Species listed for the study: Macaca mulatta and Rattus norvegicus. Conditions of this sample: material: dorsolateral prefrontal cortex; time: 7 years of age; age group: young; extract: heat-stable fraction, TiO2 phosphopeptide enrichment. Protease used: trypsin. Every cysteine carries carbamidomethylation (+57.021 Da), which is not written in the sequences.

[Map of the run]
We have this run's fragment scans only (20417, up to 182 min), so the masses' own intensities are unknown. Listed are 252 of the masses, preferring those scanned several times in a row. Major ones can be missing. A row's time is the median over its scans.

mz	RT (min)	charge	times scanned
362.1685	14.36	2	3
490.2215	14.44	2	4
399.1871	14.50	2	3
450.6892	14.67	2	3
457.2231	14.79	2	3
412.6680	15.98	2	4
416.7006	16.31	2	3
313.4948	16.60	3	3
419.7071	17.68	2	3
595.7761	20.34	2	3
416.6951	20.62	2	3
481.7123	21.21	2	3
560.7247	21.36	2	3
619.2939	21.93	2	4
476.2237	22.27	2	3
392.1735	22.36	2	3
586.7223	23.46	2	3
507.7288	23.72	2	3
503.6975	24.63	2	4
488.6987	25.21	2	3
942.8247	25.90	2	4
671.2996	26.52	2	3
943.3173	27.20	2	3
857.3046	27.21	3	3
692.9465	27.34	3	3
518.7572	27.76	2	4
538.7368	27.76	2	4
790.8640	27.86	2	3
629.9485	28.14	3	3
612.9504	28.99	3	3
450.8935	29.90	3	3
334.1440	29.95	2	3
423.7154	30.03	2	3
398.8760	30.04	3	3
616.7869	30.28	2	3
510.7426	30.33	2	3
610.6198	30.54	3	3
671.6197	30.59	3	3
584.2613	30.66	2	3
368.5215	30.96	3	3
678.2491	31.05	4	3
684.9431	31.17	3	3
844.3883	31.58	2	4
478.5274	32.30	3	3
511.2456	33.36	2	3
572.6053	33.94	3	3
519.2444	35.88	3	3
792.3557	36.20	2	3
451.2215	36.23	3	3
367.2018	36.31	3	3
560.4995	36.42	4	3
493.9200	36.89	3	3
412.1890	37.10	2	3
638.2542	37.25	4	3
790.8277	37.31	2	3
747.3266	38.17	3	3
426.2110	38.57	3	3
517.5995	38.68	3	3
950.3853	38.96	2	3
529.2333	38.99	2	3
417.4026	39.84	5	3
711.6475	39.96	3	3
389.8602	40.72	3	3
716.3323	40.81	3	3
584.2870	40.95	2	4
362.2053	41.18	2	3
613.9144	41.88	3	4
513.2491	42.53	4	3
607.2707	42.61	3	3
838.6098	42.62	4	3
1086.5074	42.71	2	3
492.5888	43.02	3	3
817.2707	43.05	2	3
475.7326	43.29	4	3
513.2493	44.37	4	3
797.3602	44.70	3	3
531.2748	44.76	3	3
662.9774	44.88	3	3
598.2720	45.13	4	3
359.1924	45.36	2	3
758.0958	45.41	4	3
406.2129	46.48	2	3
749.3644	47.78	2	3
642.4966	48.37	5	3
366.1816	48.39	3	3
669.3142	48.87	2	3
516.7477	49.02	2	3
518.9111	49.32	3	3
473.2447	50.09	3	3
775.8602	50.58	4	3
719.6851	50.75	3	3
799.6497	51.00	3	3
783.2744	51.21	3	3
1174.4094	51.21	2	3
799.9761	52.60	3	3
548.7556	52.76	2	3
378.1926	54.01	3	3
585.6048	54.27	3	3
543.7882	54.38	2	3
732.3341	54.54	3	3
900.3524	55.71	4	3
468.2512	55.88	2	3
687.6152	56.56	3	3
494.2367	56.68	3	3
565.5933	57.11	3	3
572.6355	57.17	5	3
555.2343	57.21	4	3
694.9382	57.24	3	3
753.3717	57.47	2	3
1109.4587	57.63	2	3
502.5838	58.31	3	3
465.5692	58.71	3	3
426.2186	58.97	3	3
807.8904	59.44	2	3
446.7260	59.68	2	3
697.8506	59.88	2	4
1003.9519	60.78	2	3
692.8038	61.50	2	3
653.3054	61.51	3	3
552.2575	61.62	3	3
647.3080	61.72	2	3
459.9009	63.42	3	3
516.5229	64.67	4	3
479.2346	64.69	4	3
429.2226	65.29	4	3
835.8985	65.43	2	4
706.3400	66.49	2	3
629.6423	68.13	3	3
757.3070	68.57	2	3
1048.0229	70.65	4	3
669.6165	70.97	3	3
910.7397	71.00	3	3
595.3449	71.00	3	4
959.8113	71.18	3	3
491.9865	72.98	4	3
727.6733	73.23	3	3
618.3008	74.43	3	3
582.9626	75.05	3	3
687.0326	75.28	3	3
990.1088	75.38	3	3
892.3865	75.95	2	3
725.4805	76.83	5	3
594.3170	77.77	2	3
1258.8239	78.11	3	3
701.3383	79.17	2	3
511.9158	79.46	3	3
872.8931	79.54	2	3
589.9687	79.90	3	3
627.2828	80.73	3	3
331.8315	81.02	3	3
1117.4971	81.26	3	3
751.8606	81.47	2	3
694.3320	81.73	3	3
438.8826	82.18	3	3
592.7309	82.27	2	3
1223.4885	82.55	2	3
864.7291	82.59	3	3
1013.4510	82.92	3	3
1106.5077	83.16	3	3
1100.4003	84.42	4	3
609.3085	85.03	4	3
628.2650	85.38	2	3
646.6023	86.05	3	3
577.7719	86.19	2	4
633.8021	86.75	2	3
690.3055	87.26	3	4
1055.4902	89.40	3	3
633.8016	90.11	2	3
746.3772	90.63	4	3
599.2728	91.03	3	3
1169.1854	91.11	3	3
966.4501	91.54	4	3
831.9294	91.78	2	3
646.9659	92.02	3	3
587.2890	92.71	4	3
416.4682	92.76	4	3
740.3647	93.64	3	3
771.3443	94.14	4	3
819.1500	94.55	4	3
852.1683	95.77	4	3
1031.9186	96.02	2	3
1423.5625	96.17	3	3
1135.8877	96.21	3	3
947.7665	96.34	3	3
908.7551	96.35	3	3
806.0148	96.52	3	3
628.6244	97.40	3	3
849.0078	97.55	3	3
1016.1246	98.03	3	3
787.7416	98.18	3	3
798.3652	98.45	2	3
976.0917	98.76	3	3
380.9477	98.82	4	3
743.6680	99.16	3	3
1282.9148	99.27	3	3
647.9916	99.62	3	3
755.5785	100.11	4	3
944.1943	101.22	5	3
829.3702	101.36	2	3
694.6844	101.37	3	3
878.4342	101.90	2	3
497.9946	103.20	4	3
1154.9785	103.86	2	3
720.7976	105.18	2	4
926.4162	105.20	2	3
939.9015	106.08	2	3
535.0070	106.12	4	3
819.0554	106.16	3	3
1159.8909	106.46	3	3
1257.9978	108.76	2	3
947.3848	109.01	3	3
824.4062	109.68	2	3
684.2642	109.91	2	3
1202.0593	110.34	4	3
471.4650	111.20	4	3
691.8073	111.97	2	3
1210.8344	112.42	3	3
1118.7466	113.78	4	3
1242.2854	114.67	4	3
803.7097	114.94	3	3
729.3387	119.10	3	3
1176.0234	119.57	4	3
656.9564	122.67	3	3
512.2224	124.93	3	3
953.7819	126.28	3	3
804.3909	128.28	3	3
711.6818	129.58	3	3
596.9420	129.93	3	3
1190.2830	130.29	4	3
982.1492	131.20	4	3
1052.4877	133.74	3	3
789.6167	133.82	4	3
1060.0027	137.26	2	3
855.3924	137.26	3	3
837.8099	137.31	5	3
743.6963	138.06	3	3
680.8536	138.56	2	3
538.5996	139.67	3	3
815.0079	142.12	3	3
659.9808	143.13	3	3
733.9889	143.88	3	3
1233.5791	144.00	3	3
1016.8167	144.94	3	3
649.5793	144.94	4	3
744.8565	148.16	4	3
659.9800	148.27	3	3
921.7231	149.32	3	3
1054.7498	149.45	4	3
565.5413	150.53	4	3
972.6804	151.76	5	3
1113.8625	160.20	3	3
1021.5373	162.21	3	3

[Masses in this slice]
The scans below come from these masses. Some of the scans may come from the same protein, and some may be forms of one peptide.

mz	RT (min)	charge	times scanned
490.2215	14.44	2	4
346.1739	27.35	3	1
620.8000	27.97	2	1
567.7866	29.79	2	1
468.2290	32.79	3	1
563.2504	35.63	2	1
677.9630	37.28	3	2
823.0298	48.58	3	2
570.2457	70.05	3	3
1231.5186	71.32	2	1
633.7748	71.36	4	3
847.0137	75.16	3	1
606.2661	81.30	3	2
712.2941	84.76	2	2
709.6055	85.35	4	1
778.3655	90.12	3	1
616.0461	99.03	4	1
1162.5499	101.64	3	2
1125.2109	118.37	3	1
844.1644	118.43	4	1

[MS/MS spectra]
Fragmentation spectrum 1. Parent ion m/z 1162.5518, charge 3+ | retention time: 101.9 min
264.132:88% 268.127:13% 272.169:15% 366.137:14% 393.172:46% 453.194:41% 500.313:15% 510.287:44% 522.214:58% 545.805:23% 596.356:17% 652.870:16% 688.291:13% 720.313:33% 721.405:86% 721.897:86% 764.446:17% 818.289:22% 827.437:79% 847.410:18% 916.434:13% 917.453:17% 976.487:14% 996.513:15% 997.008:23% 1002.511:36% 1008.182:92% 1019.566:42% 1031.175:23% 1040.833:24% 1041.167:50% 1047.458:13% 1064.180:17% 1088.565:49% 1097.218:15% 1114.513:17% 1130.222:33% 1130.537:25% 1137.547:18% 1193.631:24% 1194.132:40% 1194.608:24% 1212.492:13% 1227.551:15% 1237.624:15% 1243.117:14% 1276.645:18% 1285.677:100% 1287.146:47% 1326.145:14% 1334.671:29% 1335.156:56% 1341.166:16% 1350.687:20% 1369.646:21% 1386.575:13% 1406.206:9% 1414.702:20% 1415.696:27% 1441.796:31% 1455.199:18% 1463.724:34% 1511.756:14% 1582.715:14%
Assignments: {"b3-H3PO4": 268.127, "y2": 272.169, "internal PPEE": 453.194, "y10 2+": 510.287, "y11 2+": 545.805, "y5": 596.356, "y13 2+": 652.870, "b7-H3PO4": 720.313, "y14 2+": 721.405, "y7": 764.446, "b7": 818.289, "y16 2+": 827.437, "y20-H3PO4 2+": 996.513, "y20-H3PO4 2+ isotope": 997.008, "y10": 1019.566, "y30 3+": 1040.833, "y30 3+ isotope": 1041.167, "y22-H3PO4 2+": 1088.565, "y22 2+": 1137.547, "y24-H3PO4 2+": 1193.631, "y24-H3PO4 2+ isotope": 1194.132, "y26-H3PO4 2+": 1285.677, "y26-NH3 2+": 1326.145, "y28-H3PO4 2+": 1414.702, "y14": 1441.796, "y30-H3PO4 2+": 1511.756}
Call: T[+79.9663]PSPPEEPSPLPSPT[+79.9663]ASPN[+0.9840]HTLAPASPAPARPR (prob. 0.90)

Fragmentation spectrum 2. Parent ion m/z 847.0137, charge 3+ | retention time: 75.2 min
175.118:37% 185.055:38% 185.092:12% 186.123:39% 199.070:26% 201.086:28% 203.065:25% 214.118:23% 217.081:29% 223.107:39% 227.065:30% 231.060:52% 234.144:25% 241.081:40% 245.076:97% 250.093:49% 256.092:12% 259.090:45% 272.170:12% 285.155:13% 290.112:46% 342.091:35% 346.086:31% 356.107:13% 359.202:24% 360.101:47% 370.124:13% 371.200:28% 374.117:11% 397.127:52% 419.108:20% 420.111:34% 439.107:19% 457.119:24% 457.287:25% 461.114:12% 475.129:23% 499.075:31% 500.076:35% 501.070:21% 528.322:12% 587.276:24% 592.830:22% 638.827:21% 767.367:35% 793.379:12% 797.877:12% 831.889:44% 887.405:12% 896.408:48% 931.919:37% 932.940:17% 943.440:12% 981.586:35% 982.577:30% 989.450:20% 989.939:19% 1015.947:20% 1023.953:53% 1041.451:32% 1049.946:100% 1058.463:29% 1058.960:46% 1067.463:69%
Assignments: {"y2": 234.144, "b3-H2O": 290.112, "y3": 371.200, "y5": 587.276, "y12 2+": 767.367, "y13 2+": 831.889, "y14-H2O 2+": 887.405, "y14 2+": 896.408, "y15 2+": 931.919, "y16 2+": 989.450, "y17-H3PO4 2+": 1023.953, "y18-H3PO4 2+": 1067.463}
Call: GSYSS[+79.9663]DAEEEEYRQQLSEHSK (prob. 0.90); else GSYS[+79.9663]SDAEEEEYRQQLSEHSK (prob. 0.05)
These differ only in where the modification sits.

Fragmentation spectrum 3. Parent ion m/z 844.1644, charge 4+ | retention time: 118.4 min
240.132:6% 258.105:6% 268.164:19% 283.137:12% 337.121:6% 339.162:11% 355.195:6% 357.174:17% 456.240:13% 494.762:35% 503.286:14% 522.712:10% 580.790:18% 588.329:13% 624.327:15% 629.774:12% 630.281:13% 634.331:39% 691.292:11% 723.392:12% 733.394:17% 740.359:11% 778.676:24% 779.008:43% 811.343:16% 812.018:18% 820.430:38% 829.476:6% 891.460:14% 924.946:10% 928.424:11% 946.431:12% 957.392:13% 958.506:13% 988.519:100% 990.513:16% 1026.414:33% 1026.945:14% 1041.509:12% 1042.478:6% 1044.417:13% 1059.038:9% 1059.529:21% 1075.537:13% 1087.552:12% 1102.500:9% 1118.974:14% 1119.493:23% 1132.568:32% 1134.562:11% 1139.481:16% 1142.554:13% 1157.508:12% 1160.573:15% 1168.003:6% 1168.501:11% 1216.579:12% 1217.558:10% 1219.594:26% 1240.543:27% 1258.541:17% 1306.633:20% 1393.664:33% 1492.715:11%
Assignments: {"internal PVA": 268.164, "internal PASV": 355.195, "internal APTS": 357.174, "internal PTSAV": 456.240, "y9 2+": 494.762, "y4": 503.286, "b10 2+": 522.712, "b12-H3PO4 2+": 580.790, "b6": 588.329, "b12 2+": 629.774, "b12 2+ isotope": 630.281, "y5": 634.331, "y6": 733.394, "y7": 820.430, "y8": 891.460, "y19 2+": 924.946, "b10-H3PO4": 946.431, "b9": 957.392, "y9": 988.519, "b10-H2O": 1026.414, "b10": 1044.417, "b11-H3PO4": 1059.529, "y10": 1075.537, "y11": 1132.568, "b11-H2O": 1139.481, "b11": 1157.508, "b12-H3PO4": 1160.573, "y12": 1219.594, "b12-H2O": 1240.543, "b12": 1258.541, "y13": 1306.633, "y14": 1393.664, "y15": 1492.715}
Call: KLSTTGS[+79.9663]SDSITPVAPTSAVSSSGSPASVMTNIR (prob. 0.45); else KLSTTGSS[+79.9663]DSITPVAPTSAVSSSGSPASVMTNIR (prob. 0.25); else KLS[+79.9663]TTGSSDSITPVAPTSAVSSSGSPASVMTNIR (prob. 0.15); else KLST[+79.9663]TGSSDSITPVAPTSAVSSSGSPASVMTNIR (prob. 0.05)
These differ only in where the modification sits.

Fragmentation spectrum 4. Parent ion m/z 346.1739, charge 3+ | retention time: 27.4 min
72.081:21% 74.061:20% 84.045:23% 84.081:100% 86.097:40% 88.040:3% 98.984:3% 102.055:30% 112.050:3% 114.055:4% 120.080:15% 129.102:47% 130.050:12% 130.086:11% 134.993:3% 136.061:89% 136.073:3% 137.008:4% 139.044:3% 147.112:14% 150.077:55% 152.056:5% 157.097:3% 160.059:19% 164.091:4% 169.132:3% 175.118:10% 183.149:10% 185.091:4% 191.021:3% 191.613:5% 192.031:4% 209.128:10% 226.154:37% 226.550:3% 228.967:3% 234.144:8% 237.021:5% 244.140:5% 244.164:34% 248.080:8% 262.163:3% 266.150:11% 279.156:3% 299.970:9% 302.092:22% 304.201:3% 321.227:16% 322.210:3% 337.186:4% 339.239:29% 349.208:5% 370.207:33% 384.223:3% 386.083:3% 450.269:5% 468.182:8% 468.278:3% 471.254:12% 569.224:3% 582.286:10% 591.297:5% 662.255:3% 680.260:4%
Assignments: {"y1 2+": 74.061, "imm E-H2O": 84.045, "imm K-NH3": 84.081, "imm L/I": 86.097, "imm E": 102.055, "y1-H2O": 129.102, "y1-NH3": 130.086, "y1": 147.112, "y3-H3PO4 2+": 157.097, "b2-NH3": 209.128, "b2": 226.154, "y2": 244.164, "b3-H2O": 321.227, "b3-NH3": 322.210, "b3": 339.239, "y4-H3PO4": 370.207, "b4-H2O": 450.269, "y4": 468.182, "b4": 468.278, "y5-H3PO4": 471.254, "y5": 569.224, "y6-H2O": 680.260}
Call: KPIETGS[+79.9663]PK (prob. 0.99)

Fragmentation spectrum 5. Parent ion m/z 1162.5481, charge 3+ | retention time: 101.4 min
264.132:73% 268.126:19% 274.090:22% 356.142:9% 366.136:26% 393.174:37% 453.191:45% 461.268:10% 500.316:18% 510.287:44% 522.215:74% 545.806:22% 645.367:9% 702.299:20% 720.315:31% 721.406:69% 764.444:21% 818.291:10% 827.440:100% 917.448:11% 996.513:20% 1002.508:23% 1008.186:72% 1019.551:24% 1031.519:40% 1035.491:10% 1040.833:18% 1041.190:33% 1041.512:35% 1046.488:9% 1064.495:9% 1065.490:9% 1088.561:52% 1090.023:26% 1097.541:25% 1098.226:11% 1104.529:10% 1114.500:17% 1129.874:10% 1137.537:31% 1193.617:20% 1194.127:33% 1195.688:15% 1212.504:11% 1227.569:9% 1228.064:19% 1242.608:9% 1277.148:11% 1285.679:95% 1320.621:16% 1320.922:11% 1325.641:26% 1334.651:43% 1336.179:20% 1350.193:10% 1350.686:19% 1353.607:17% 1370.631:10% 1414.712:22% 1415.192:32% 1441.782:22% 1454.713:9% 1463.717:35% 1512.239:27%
The same precursor as scan 1. A modification may sit on another residue here, which would move the fragments between the two sites. Recurring here: scan 1's y7, y10, y10 2+, y11 2+, y14, y14 2+, y16 2+ and y22 2+.
Assignments: {"b3-H2O": 268.126, "internal PEE": 356.142, "internal PPEE": 453.191, "y10 2+": 510.287, "y11 2+": 545.806, "b7-H2O": 720.315, "y14 2+": 721.406, "y7": 764.444, "y16 2+": 827.440, "y20-H3PO4 2+": 996.513, "y10": 1019.551, "y22-H3PO4 2+": 1088.561, "precursor-H3PO4 3+": 1129.874, "y22 2+": 1137.537, "y24-H3PO4 2+": 1193.617, "y24-H3PO4 2+ isotope": 1194.127, "b11": 1212.504, "y24 2+": 1242.608, "y25-H3PO4 2+": 1277.148, "y26-H3PO4 2+": 1325.641, "y14": 1441.782, "y28-H3PO4 2+": 1454.713}
Call: TPSPPEEPS[+79.9663]PLPSPT[+79.9663]ASPN[+0.9840]HTLAPASPAPARPR (prob. 0.90)

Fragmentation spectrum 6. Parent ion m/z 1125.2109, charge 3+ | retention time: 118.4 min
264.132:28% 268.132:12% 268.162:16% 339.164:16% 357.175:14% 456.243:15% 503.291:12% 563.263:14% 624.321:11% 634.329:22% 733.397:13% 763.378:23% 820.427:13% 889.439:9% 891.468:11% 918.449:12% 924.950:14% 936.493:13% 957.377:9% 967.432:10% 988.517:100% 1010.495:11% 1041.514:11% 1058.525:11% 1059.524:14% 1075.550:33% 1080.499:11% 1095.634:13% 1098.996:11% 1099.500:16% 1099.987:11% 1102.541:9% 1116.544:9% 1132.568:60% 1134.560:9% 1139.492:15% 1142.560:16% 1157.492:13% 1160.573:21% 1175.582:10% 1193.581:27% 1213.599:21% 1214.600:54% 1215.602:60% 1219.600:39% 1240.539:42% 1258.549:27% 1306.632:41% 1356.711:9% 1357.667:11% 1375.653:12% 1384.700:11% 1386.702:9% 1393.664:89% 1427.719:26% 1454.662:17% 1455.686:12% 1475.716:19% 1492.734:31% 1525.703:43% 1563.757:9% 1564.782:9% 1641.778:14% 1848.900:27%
Assignments: {"internal PVA": 268.162, "internal APTS": 357.175, "internal PTSAV": 456.243, "y4": 503.291, "y5": 634.329, "y6": 733.397, "y7": 820.427, "y8": 891.468, "y19 2+": 924.950, "b9": 957.377, "y9": 988.517, "y22 2+": 1058.525, "b11-H3PO4": 1059.524, "y10": 1075.550, "y11": 1132.568, "b11-H2O": 1139.492, "b11": 1157.492, "b12-H3PO4": 1160.573, "y12": 1219.600, "b12-H2O": 1240.539, "b12": 1258.549, "y13": 1306.632, "y14-H2O": 1375.653, "y14": 1393.664, "b15-H3PO4": 1427.719, "b14": 1454.662, "y15-NH3": 1475.716, "y15": 1492.734, "b15": 1525.703, "y16": 1563.757, "y19": 1848.900}
Call: KLS[+79.9663]TTGSSDSITPVAPTSAVSSSGSPASVMTNIR (prob. 0.30); else KLSTTGS[+79.9663]SDSITPVAPTSAVSSSGSPASVMTNIR (prob. 0.25); else KLST[+79.9663]TGSSDSITPVAPTSAVSSSGSPASVMTNIR (prob. 0.15); else KLSTT[+79.9663]GSSDSITPVAPTSAVSSSGSPASVMTNIR (prob. 0.15)
These differ only in where the modification sits.

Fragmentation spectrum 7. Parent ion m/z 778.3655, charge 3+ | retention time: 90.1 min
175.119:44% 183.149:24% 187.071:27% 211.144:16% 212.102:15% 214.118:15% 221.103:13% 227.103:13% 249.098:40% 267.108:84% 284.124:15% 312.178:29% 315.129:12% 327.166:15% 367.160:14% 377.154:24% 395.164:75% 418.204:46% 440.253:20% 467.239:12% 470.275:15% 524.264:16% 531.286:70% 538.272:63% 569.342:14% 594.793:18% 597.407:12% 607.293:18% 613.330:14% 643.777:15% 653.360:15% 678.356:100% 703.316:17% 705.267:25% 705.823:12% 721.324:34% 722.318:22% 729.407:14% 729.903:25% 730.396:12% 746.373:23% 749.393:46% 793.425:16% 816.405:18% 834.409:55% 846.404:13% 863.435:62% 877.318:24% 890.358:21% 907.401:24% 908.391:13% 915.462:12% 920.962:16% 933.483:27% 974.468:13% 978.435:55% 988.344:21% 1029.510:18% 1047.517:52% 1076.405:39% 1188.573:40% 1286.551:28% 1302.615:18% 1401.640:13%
Assignments: {"y1": 175.119, "internal PL-CO": 183.149, "internal PL": 211.144, "internal NP": 212.102, "internal VN": 214.118, "internal PE": 227.103, "b2-H2O": 249.098, "b2": 267.108, "y2": 312.178, "internal PASA": 327.166, "b3-H2O": 377.154, "b3": 395.164, "internal PASAL": 440.253, "b9 2+": 467.239, "b10 2+": 524.264, "y4": 538.272, "y11-H3PO4 2+": 594.793, "y5-H3PO4": 607.293, "y11 2+": 643.777, "b7-H2O": 703.316, "y5": 705.267, "b7": 721.324, "y6-H3PO4": 722.318, "b8-H2O": 816.405, "b8": 834.409, "y7": 877.318, "y8-H3PO4": 907.401, "b9-H2O": 915.462, "y18-H3PO4 2+": 920.962, "b9": 933.483, "y9-H3PO4": 978.435, "y8-NH3": 988.344, "b10-H2O": 1029.510, "b10": 1047.517, "y9": 1076.405, "y11-H3PO4": 1188.573, "y11": 1286.551, "y12-H3PO4": 1302.615}
Call: EHQPASALVNPLAQGDS[+79.9663]PEHR (prob. 0.90)

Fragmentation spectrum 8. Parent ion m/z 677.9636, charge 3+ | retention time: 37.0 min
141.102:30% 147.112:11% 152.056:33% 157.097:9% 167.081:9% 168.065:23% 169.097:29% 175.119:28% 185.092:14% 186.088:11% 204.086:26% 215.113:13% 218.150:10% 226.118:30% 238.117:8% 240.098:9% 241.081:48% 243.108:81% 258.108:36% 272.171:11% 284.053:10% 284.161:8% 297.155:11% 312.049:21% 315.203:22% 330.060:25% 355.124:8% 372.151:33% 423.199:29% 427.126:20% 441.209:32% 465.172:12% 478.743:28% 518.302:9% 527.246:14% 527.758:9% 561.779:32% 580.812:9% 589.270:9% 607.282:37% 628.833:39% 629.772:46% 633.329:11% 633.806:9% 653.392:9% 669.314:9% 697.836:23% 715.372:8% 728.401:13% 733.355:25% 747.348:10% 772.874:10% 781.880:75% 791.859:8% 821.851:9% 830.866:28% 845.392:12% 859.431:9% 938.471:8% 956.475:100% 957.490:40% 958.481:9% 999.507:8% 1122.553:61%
Assignments: {"internal PA-CO": 141.102, "y1": 147.112, "internal SP-CO": 157.097, "internal SP-H2O": 167.081, "internal PA": 169.097, "internal SP": 185.092, "internal GQ": 186.088, "a3": 215.113, "internal PAG": 226.118, "internal QE-H2O": 240.098, "b3": 243.108, "internal QE": 258.108, "internal PAGA": 297.155, "b4-NH3": 355.124, "b4": 372.151, "internal PAGAGS": 441.209, "y8 2+": 478.743, "y4": 518.302, "y10-H3PO4 2+": 561.779, "y5": 633.329, "y12-H3PO4 2+": 633.806, "y14-H3PO4 2+": 697.836, "y15-H3PO4 2+": 733.355, "y16-H3PO4 2+": 781.880, "y16 2+": 830.866, "y7": 859.431, "y8-H2O": 938.471, "y8": 956.475, "y10-H3PO4": 1122.553}
Call: GGQEPAGAGSPS[+79.9663]PPEDRNTK (prob. 0.99)

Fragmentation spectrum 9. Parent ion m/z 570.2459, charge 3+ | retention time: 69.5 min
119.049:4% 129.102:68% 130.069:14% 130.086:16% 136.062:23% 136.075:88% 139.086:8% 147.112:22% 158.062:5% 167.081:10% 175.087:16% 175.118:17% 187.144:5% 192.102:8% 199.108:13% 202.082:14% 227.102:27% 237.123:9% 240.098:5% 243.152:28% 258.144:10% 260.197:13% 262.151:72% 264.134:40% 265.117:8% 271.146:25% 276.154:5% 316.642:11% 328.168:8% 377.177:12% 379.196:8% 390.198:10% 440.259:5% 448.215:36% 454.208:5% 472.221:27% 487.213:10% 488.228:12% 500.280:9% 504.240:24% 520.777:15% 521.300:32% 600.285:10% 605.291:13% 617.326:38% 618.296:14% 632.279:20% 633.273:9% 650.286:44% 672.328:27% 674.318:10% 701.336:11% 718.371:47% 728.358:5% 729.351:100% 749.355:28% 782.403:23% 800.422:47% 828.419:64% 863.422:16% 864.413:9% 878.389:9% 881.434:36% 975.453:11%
Assignments: none
Call: no confident match

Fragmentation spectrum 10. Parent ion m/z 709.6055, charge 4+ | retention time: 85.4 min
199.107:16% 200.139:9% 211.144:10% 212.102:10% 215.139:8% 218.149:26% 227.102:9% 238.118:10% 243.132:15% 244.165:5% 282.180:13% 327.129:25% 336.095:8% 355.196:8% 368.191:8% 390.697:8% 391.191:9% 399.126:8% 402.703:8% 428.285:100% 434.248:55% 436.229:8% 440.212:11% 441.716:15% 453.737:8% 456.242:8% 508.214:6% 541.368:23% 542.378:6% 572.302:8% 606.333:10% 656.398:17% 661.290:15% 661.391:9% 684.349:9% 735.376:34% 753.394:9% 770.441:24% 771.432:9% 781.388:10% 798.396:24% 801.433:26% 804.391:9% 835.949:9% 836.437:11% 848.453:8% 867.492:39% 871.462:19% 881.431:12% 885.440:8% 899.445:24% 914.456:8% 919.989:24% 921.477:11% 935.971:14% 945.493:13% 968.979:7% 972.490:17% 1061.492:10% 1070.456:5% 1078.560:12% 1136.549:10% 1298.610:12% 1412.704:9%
Assignments: {"b2": 199.107, "y2-H2O": 200.139, "internal IP": 211.144, "internal PN": 212.102, "y2": 218.149, "internal PE": 227.102, "internal PIA": 282.180, "internal PND": 327.129, "internal PAS[+79.9663]": 336.095, "internal PEK": 355.196, "b7-H2O 2+": 390.697, "b7-NH3 2+": 391.191, "y4": 428.285, "y8 2+": 434.248, "internal PNDI": 440.212, "b8-NH3 2+": 441.716, "b4": 456.242, "y5": 541.368, "internal PPRSPA": 606.333, "y6": 656.398, "b6": 684.349, "y7": 770.441, "b7": 798.396, "y15 2+": 801.433, "y16-H3PO4 2+": 835.949, "y8": 867.492, "b8-H2O": 881.431, "b8": 899.445, "y18-H3PO4 2+": 919.989, "b18-H3PO4 2+": 935.971, "y18 2+": 968.979, "b11-H3PO4": 1136.549}
Call: TPEKLDNTPAS[+79.9663]PPRSPAEPNDIPIAK (prob. 0.95)

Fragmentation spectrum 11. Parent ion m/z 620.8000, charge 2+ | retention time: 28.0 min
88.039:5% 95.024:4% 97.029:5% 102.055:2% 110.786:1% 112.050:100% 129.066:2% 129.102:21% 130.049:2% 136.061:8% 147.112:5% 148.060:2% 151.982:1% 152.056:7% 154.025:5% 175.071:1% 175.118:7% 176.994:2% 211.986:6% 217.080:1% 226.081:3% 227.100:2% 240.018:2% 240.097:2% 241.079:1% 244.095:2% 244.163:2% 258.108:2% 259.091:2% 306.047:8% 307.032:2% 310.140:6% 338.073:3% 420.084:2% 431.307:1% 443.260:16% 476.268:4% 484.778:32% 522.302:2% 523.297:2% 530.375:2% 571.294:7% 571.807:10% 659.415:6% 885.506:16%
Assignments: {"imm E": 102.055, "b2": 175.071, "y1": 175.118, "b3-H3PO4": 258.108, "b3-H2O": 338.073, "y3": 431.307, "y7 2+": 443.260, "y8-H3PO4 2+": 484.778, "y4": 530.375, "precursor-H3PO4 2+": 571.807, "y5": 659.415, "y7": 885.506}
Call: SST[+79.9663]PEEVKKR (prob. 0.99)

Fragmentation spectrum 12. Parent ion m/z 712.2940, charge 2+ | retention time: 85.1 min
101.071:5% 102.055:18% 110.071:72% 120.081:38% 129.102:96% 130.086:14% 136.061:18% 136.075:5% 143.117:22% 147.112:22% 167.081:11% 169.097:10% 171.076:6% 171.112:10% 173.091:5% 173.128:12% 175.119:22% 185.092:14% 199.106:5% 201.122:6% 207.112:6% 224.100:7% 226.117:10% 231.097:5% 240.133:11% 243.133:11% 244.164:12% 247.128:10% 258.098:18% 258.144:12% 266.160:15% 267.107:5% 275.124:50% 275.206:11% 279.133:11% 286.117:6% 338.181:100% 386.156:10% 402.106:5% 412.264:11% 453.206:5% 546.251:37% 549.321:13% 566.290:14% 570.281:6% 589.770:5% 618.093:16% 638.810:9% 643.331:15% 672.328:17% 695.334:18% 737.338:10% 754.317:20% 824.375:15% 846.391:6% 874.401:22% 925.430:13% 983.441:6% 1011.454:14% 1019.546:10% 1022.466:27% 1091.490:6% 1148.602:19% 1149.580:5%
Assignments: {"imm E": 102.055, "imm F": 120.081, "imm Y": 136.075, "y1": 175.119, "a2": 207.112, "y2": 338.181, "b3": 402.106, "y3": 453.206, "y9-H3PO4 2+": 546.251, "y4": 566.290, "y10-H3PO4 2+": 589.770, "y5": 695.334, "y6": 824.375, "y7": 925.430, "y8": 1022.466, "y9-H3PO4": 1091.490}
Call: FSS[+79.9663]PTEELDYR (prob. 0.98)

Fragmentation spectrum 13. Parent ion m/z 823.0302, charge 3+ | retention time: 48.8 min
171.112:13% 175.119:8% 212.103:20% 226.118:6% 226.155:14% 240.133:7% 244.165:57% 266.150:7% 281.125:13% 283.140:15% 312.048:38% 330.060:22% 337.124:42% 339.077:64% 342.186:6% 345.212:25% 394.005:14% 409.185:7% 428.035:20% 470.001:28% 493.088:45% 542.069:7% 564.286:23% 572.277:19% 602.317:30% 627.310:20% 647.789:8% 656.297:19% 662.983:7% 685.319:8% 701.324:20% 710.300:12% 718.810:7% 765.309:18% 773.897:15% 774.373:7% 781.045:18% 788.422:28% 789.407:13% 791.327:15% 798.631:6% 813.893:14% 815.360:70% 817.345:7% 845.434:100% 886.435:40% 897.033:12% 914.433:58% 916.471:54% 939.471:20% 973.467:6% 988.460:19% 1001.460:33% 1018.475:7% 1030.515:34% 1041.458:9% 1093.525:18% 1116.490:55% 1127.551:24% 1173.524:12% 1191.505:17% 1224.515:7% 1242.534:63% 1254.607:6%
Assignments: {"internal PN": 212.103, "y2-H2O": 226.155, "y2": 244.165, "internal PNA": 283.140, "b3": 342.186, "y3": 345.212, "y11 2+": 564.286, "b5": 572.277, "y5": 602.317, "y13-H3PO4 2+": 627.310, "y12 2+": 647.789, "b6": 701.324, "y7": 788.422, "b7": 815.360, "precursor-NH3 3+": 817.345, "y8": 845.434, "a8": 886.435, "b8": 914.433, "y9": 916.471, "a9": 973.467, "b9": 1001.460, "y10": 1030.515, "b10": 1116.490, "b11": 1173.524, "b12-H3PO4": 1242.534}
Call: ANRTEENVSDGS[+79.9663]PNAGSVEQTPK (prob. 0.99)

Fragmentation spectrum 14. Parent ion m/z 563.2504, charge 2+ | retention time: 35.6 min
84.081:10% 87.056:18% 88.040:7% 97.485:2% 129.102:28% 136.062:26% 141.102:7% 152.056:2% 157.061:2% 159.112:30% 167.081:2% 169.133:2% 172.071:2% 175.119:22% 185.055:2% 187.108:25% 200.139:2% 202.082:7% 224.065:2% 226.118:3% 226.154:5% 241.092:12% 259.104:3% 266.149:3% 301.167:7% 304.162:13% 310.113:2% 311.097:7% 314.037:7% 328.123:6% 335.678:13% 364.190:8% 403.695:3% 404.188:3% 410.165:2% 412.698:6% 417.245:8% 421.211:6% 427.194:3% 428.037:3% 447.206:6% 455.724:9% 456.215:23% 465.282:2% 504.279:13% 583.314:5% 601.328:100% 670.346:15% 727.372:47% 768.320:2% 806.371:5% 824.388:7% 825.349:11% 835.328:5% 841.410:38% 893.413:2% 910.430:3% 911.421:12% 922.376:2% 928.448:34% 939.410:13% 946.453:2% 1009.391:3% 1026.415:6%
Assignments: {"imm N": 87.056, "a2": 159.112, "internal NG": 172.071, "y1": 175.119, "b2": 187.108, "internal SN": 202.082, "internal SNG-H2O": 241.092, "internal SNG": 259.104, "y5 2+": 301.167, "y2": 304.162, "y6-H3PO4 2+": 335.678, "y7-H3PO4 2+": 364.190, "y3": 417.245, "y8-H3PO4 2+": 421.211, "b5-H3PO4": 427.194, "y4": 504.279, "y5-H2O": 583.314, "y5": 601.328, "y6-H3PO4": 670.346, "y7-H3PO4": 727.372, "y6": 768.320, "y7": 825.349, "y8-H3PO4": 841.410, "y8-NH3": 922.376, "y9-H3PO4": 928.448, "y9-NH3": 1009.391, "y9": 1026.415}
Call: VSNGS[+79.9663]PSLER (prob. 0.99)

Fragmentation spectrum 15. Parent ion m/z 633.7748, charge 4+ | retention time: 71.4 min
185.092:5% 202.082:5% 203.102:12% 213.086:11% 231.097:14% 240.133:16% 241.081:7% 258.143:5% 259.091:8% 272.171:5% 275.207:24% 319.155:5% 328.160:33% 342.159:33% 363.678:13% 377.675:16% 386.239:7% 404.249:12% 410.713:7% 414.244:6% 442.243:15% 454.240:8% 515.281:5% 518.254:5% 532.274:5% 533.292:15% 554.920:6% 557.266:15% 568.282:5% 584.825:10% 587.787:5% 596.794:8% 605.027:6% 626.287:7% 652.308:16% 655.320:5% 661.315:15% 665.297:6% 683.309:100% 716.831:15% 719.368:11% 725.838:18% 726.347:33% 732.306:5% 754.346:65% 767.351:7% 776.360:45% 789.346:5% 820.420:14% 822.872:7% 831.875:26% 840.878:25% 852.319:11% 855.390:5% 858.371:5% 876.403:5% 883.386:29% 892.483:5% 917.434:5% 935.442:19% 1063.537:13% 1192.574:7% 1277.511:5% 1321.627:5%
Assignments: {"y2": 272.171, "y6-H2O 2+": 319.155, "y6 2+": 328.160, "y7 2+": 363.678, "y7": 726.347, "y17-NH3 2+": 858.371}
Call: NNEAEPSGNLYAGAADCAADGNPPR with an M+1 precursor (prob. 0.20); else N[+0.9840]NEAEPSGNLYAGAADCAADGNPPR (prob. 0.10); else NN[+0.9840]EAEPSGNLYAGAADCAADGNPPR (prob. 0.05); else NNEAEPSGN[+0.9840]LYAGAADCAADGNPPR (prob. 0.05)
A deamidated peptide is hard to tell from a heavier isotope of the unmodified one.

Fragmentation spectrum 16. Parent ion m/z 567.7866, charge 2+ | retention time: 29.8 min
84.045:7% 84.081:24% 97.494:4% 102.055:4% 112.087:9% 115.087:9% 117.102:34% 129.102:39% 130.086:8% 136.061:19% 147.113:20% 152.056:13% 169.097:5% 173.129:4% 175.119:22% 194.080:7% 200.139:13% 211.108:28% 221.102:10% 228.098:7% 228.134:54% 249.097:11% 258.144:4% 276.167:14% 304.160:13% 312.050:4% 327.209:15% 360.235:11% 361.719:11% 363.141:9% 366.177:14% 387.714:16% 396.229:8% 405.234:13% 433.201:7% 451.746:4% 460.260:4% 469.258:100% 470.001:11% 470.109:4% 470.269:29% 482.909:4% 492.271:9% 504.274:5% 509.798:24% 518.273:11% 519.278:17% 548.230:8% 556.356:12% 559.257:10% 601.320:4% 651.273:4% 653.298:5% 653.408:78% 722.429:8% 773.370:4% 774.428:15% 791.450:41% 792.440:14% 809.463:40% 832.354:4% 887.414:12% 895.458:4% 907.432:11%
Assignments: {"imm Q-NH3": 84.045, "imm K-NH3": 84.081, "imm R-NH3": 112.087, "y1-H2O": 129.102, "y1-NH3": 130.086, "y1": 147.113, "a2": 200.139, "b2-NH3": 211.108, "b2": 228.134, "y6 2+": 327.209, "y3": 360.235, "y7-H3PO4 2+": 361.719, "y8-H3PO4 2+": 405.234, "y5": 556.356, "y6": 653.408, "y7-H3PO4": 722.429, "y8-H3PO4": 809.463, "b8": 832.354, "y8": 907.432}
Call: VQSS[+79.9663]PPVGRK (prob. 0.99)

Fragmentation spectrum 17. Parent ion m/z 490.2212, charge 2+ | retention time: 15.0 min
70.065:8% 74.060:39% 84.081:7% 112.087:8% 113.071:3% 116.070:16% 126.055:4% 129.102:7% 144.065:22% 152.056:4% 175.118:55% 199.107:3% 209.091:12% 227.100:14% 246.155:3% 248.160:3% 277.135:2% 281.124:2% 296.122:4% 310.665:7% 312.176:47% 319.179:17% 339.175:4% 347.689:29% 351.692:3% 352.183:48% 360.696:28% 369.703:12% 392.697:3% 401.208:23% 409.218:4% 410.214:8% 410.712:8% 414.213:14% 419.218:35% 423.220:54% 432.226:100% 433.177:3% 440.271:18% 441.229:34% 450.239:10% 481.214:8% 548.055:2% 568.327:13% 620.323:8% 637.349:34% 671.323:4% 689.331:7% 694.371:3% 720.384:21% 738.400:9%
Assignments: {"imm T": 74.060, "imm K-NH3": 84.081, "imm R-NH3": 112.087, "a1": 116.070, "b1": 144.065, "y1": 175.118, "b2-H2O": 227.100, "y2": 312.176, "y5-H3PO4 2+": 319.179, "y6-H3PO4 2+": 369.703, "y3": 440.271, "precursor-H3PO4 2+": 441.229, "precursor-H2O 2+": 481.214, "y4": 568.327, "y5-H3PO4": 637.349, "y6-H3PO4": 738.400}
Call: [+42.0106]-TTS[+79.9663]QKHR (prob. 0.98)

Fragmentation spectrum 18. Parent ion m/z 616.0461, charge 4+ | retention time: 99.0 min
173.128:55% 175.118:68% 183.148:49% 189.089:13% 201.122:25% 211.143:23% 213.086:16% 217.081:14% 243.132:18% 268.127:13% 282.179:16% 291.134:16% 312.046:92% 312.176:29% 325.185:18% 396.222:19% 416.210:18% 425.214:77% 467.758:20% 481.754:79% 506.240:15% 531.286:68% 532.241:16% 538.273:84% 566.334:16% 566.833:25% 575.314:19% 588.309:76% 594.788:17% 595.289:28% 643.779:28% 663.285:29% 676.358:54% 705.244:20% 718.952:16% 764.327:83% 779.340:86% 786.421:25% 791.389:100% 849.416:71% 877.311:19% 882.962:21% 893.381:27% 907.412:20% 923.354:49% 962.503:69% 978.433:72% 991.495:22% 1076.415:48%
Relative to scan 7, the neutral mass is about 128.08 Da heavier. Recurring here: scan 7's y1, y2, y4, y7, y9 and y11 2+. Moved by the same mass, divided by the ion's charge: scan 7's b7 to 849.416 (b8 here), b8 to 962.503 (b9 here), b9 2+ to 531.286 (b10 2+ here), b10 2+ to 588.309 (b11 2+ here).
Assignments: {"y1": 175.118, "internal PL-CO": 183.148, "internal PL": 211.143, "internal PLA": 282.179, "y2": 312.176, "internal NPL": 325.185, "internal NPLA": 396.222, "b8-H2O 2+": 416.210, "b8 2+": 425.214, "b9 2+": 481.754, "b4-NH3": 506.240, "b10 2+": 531.286, "y4": 538.273, "b11 2+": 588.309, "y11-H3PO4 2+": 594.788, "y11 2+": 643.779, "y7-H3PO4": 779.340, "b8": 849.416, "y7": 877.311, "y8-H3PO4": 907.412, "b9": 962.503, "y9-H3PO4": 978.433, "y9": 1076.415}
Call: KEHQPASALVNPLAQGDS[+79.9663]PEHR (prob. 0.90)

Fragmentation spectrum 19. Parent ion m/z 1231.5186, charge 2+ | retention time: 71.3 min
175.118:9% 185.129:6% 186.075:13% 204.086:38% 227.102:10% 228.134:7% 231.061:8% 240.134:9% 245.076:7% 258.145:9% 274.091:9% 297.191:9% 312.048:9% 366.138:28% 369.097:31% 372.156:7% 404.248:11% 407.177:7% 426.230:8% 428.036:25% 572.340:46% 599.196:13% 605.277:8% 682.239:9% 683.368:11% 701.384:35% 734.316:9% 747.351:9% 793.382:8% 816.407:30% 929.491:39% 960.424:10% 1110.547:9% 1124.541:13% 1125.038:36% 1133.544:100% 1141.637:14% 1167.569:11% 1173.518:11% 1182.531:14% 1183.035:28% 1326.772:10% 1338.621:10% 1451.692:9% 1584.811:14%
Assignments: {"y2-H2O": 258.145, "internal PAK": 297.191, "b4": 372.156, "y3": 404.248, "y5": 572.340, "y6-H2O": 683.368, "y6": 701.384, "y7": 816.407, "y8": 929.491, "y10": 1141.637, "precursor-H3PO4 2+": 1182.531, "precursor-H3PO4 2+ isotope": 1183.035, "y12": 1326.772}
Call: GNAEGS[+79.9663]S[+79.9663]DEEGKLVIDEPAKEK (prob. 0.90)

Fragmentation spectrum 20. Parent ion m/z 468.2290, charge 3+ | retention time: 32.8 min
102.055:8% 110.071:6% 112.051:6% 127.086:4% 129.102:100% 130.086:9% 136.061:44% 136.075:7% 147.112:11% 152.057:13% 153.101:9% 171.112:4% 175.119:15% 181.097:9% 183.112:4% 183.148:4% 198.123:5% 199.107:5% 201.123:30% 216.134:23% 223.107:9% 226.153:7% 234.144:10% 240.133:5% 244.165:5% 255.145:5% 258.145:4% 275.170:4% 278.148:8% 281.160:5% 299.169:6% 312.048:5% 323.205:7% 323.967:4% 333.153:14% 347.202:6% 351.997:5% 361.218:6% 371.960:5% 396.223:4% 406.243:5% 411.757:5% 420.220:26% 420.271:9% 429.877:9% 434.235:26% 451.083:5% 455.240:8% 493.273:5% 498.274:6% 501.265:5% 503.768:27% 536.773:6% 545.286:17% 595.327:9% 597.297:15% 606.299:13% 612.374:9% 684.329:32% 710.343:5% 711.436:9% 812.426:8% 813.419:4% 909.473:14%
Assignments: {"imm Y": 136.075, "y1": 175.119, "b2-H2O": 198.123, "b2-NH3": 199.107, "b2": 216.134, "b3-H3PO4": 299.169, "internal PPK": 323.205, "y3": 347.202, "b4-H3PO4": 396.223, "y4": 434.235, "y8 2+": 455.240, "b5-H3PO4": 493.273, "y9 2+": 503.768, "y10-H3PO4 2+": 545.286, "y5": 597.297, "y6": 684.329, "y7": 812.426, "y8": 909.473}
Call: SKT[+79.9663]PPKSYSTAR (prob. 0.98)

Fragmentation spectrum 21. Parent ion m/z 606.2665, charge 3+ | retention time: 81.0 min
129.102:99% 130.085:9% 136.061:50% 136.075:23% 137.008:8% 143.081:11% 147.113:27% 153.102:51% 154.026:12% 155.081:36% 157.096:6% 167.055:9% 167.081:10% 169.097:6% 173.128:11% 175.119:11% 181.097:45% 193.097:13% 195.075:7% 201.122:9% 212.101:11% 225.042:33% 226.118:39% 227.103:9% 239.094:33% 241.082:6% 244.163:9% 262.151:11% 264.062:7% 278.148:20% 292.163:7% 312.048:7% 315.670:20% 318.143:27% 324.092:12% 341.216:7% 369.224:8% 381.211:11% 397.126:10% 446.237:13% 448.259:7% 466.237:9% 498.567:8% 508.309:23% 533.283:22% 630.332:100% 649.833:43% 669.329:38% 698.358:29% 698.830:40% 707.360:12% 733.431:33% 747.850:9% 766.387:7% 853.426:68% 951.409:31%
Assignments: {"imm Y": 136.075, "b2": 143.081, "y1": 175.119, "b3-H3PO4": 226.118, "y5 2+": 315.670, "internal PGY": 318.143, "b3": 324.092, "internal PGYK": 446.237, "y13 3+": 498.567, "y4": 533.283, "y5": 630.332, "y12-H3PO4 2+": 649.833, "y13-H3PO4 2+": 698.358, "y12 2+": 698.830, "y8-H3PO4": 853.426, "y8": 951.409}
Call: AAT[+79.9663]PPGYKPGS[+79.9663]PPNFR (prob. 0.90)

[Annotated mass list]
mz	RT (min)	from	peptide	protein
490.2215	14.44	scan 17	[+42.0106]-TTS[+79.9663]QKHR	BANF1
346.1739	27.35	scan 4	KPIETGS[+79.9663]PK	SRSF11
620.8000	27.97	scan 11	SST[+79.9663]PEEVKKR	CFL1
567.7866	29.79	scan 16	VQSS[+79.9663]PPVGRK	TACC2
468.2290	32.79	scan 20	SKT[+79.9663]PPKSYSTAR	SRSF11
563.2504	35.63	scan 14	VSNGS[+79.9663]PSLER	CDKN1B
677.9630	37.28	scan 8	GGQEPAGAGSPS[+79.9663]PPEDRNTK	Cadherin domain-containing protein (G7MVC1)
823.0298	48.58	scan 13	ANRTEENVSDGS[+79.9663]PNAGSVEQTPK	CDKN1B
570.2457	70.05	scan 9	unassigned	-
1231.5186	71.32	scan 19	GNAEGS[+79.9663]S[+79.9663]DEEGKLVIDEPAKEK	HDGF
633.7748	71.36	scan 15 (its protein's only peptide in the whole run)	NNEAEPSGNLYAGAADCAADGNPPR with an M+1 precursor (only a guess)	Ankrd26, if the peptide is right (rests on one peptide)
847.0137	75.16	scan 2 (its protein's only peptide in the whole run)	GSYSS[+79.9663]DAEEEEYRQQLSEHSK (site uncertain)	TJP2 (rests on one peptide)
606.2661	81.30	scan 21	AAT[+79.9663]PPGYKPGS[+79.9663]PPNFR	ATN1
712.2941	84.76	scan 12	FSS[+79.9663]PTEELDYR	TACC2
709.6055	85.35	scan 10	TPEKLDNTPAS[+79.9663]PPRSPAEPNDIPIAK	TACC2
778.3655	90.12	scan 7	EHQPASALVNPLAQGDS[+79.9663]PEHR	SEC16A
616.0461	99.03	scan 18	KEHQPASALVNPLAQGDS[+79.9663]PEHR	SEC16A
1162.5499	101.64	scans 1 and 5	T[+79.9663]PSPPEEPSPLPSPT[+79.9663]ASPN[+0.9840]HTLAPASPAPARPR	AMPH
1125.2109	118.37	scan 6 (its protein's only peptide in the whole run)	KLS[+79.9663]TTGSSDSITPVAPTSAVSSSGSPASVMTNIR (site uncertain)	TSC22D1 (rests on one peptide)
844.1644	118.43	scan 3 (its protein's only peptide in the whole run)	KLSTTGS[+79.9663]SDSITPVAPTSAVSSSGSPASVMTNIR (site uncertain)	TSC22D1 (rests on one peptide)

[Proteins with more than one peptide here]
- Scans 4 and 20: 2 peptides of Serine/arginine-rich splicing factor 11 isoform 1 (SRSF11, H9G1V6). These scans cover residues 322-333 and 442-450 of its 483 residues.
- Scans 7 and 18: 2 peptides of Protein transport protein sec16 (SEC16A, F7DM84). These scans cover residues 325-346 of its 2345 residues.
- Scans 10, 12 and 16: 3 peptides of Transforming acidic coiled-coil containing protein 2 (TACC2, A0A5F7ZJ61). These scans cover residues 2248-2257, 2332-2357 and 2547-2557 of its 2998 residues.
- Scans 13 and 14: 2 peptides of Cyclin-dependent kinase inhibitor 1B (CDKN1B, A0A1D5RC88). These scans cover residues 6-15 and 167-189 of its 198 residues.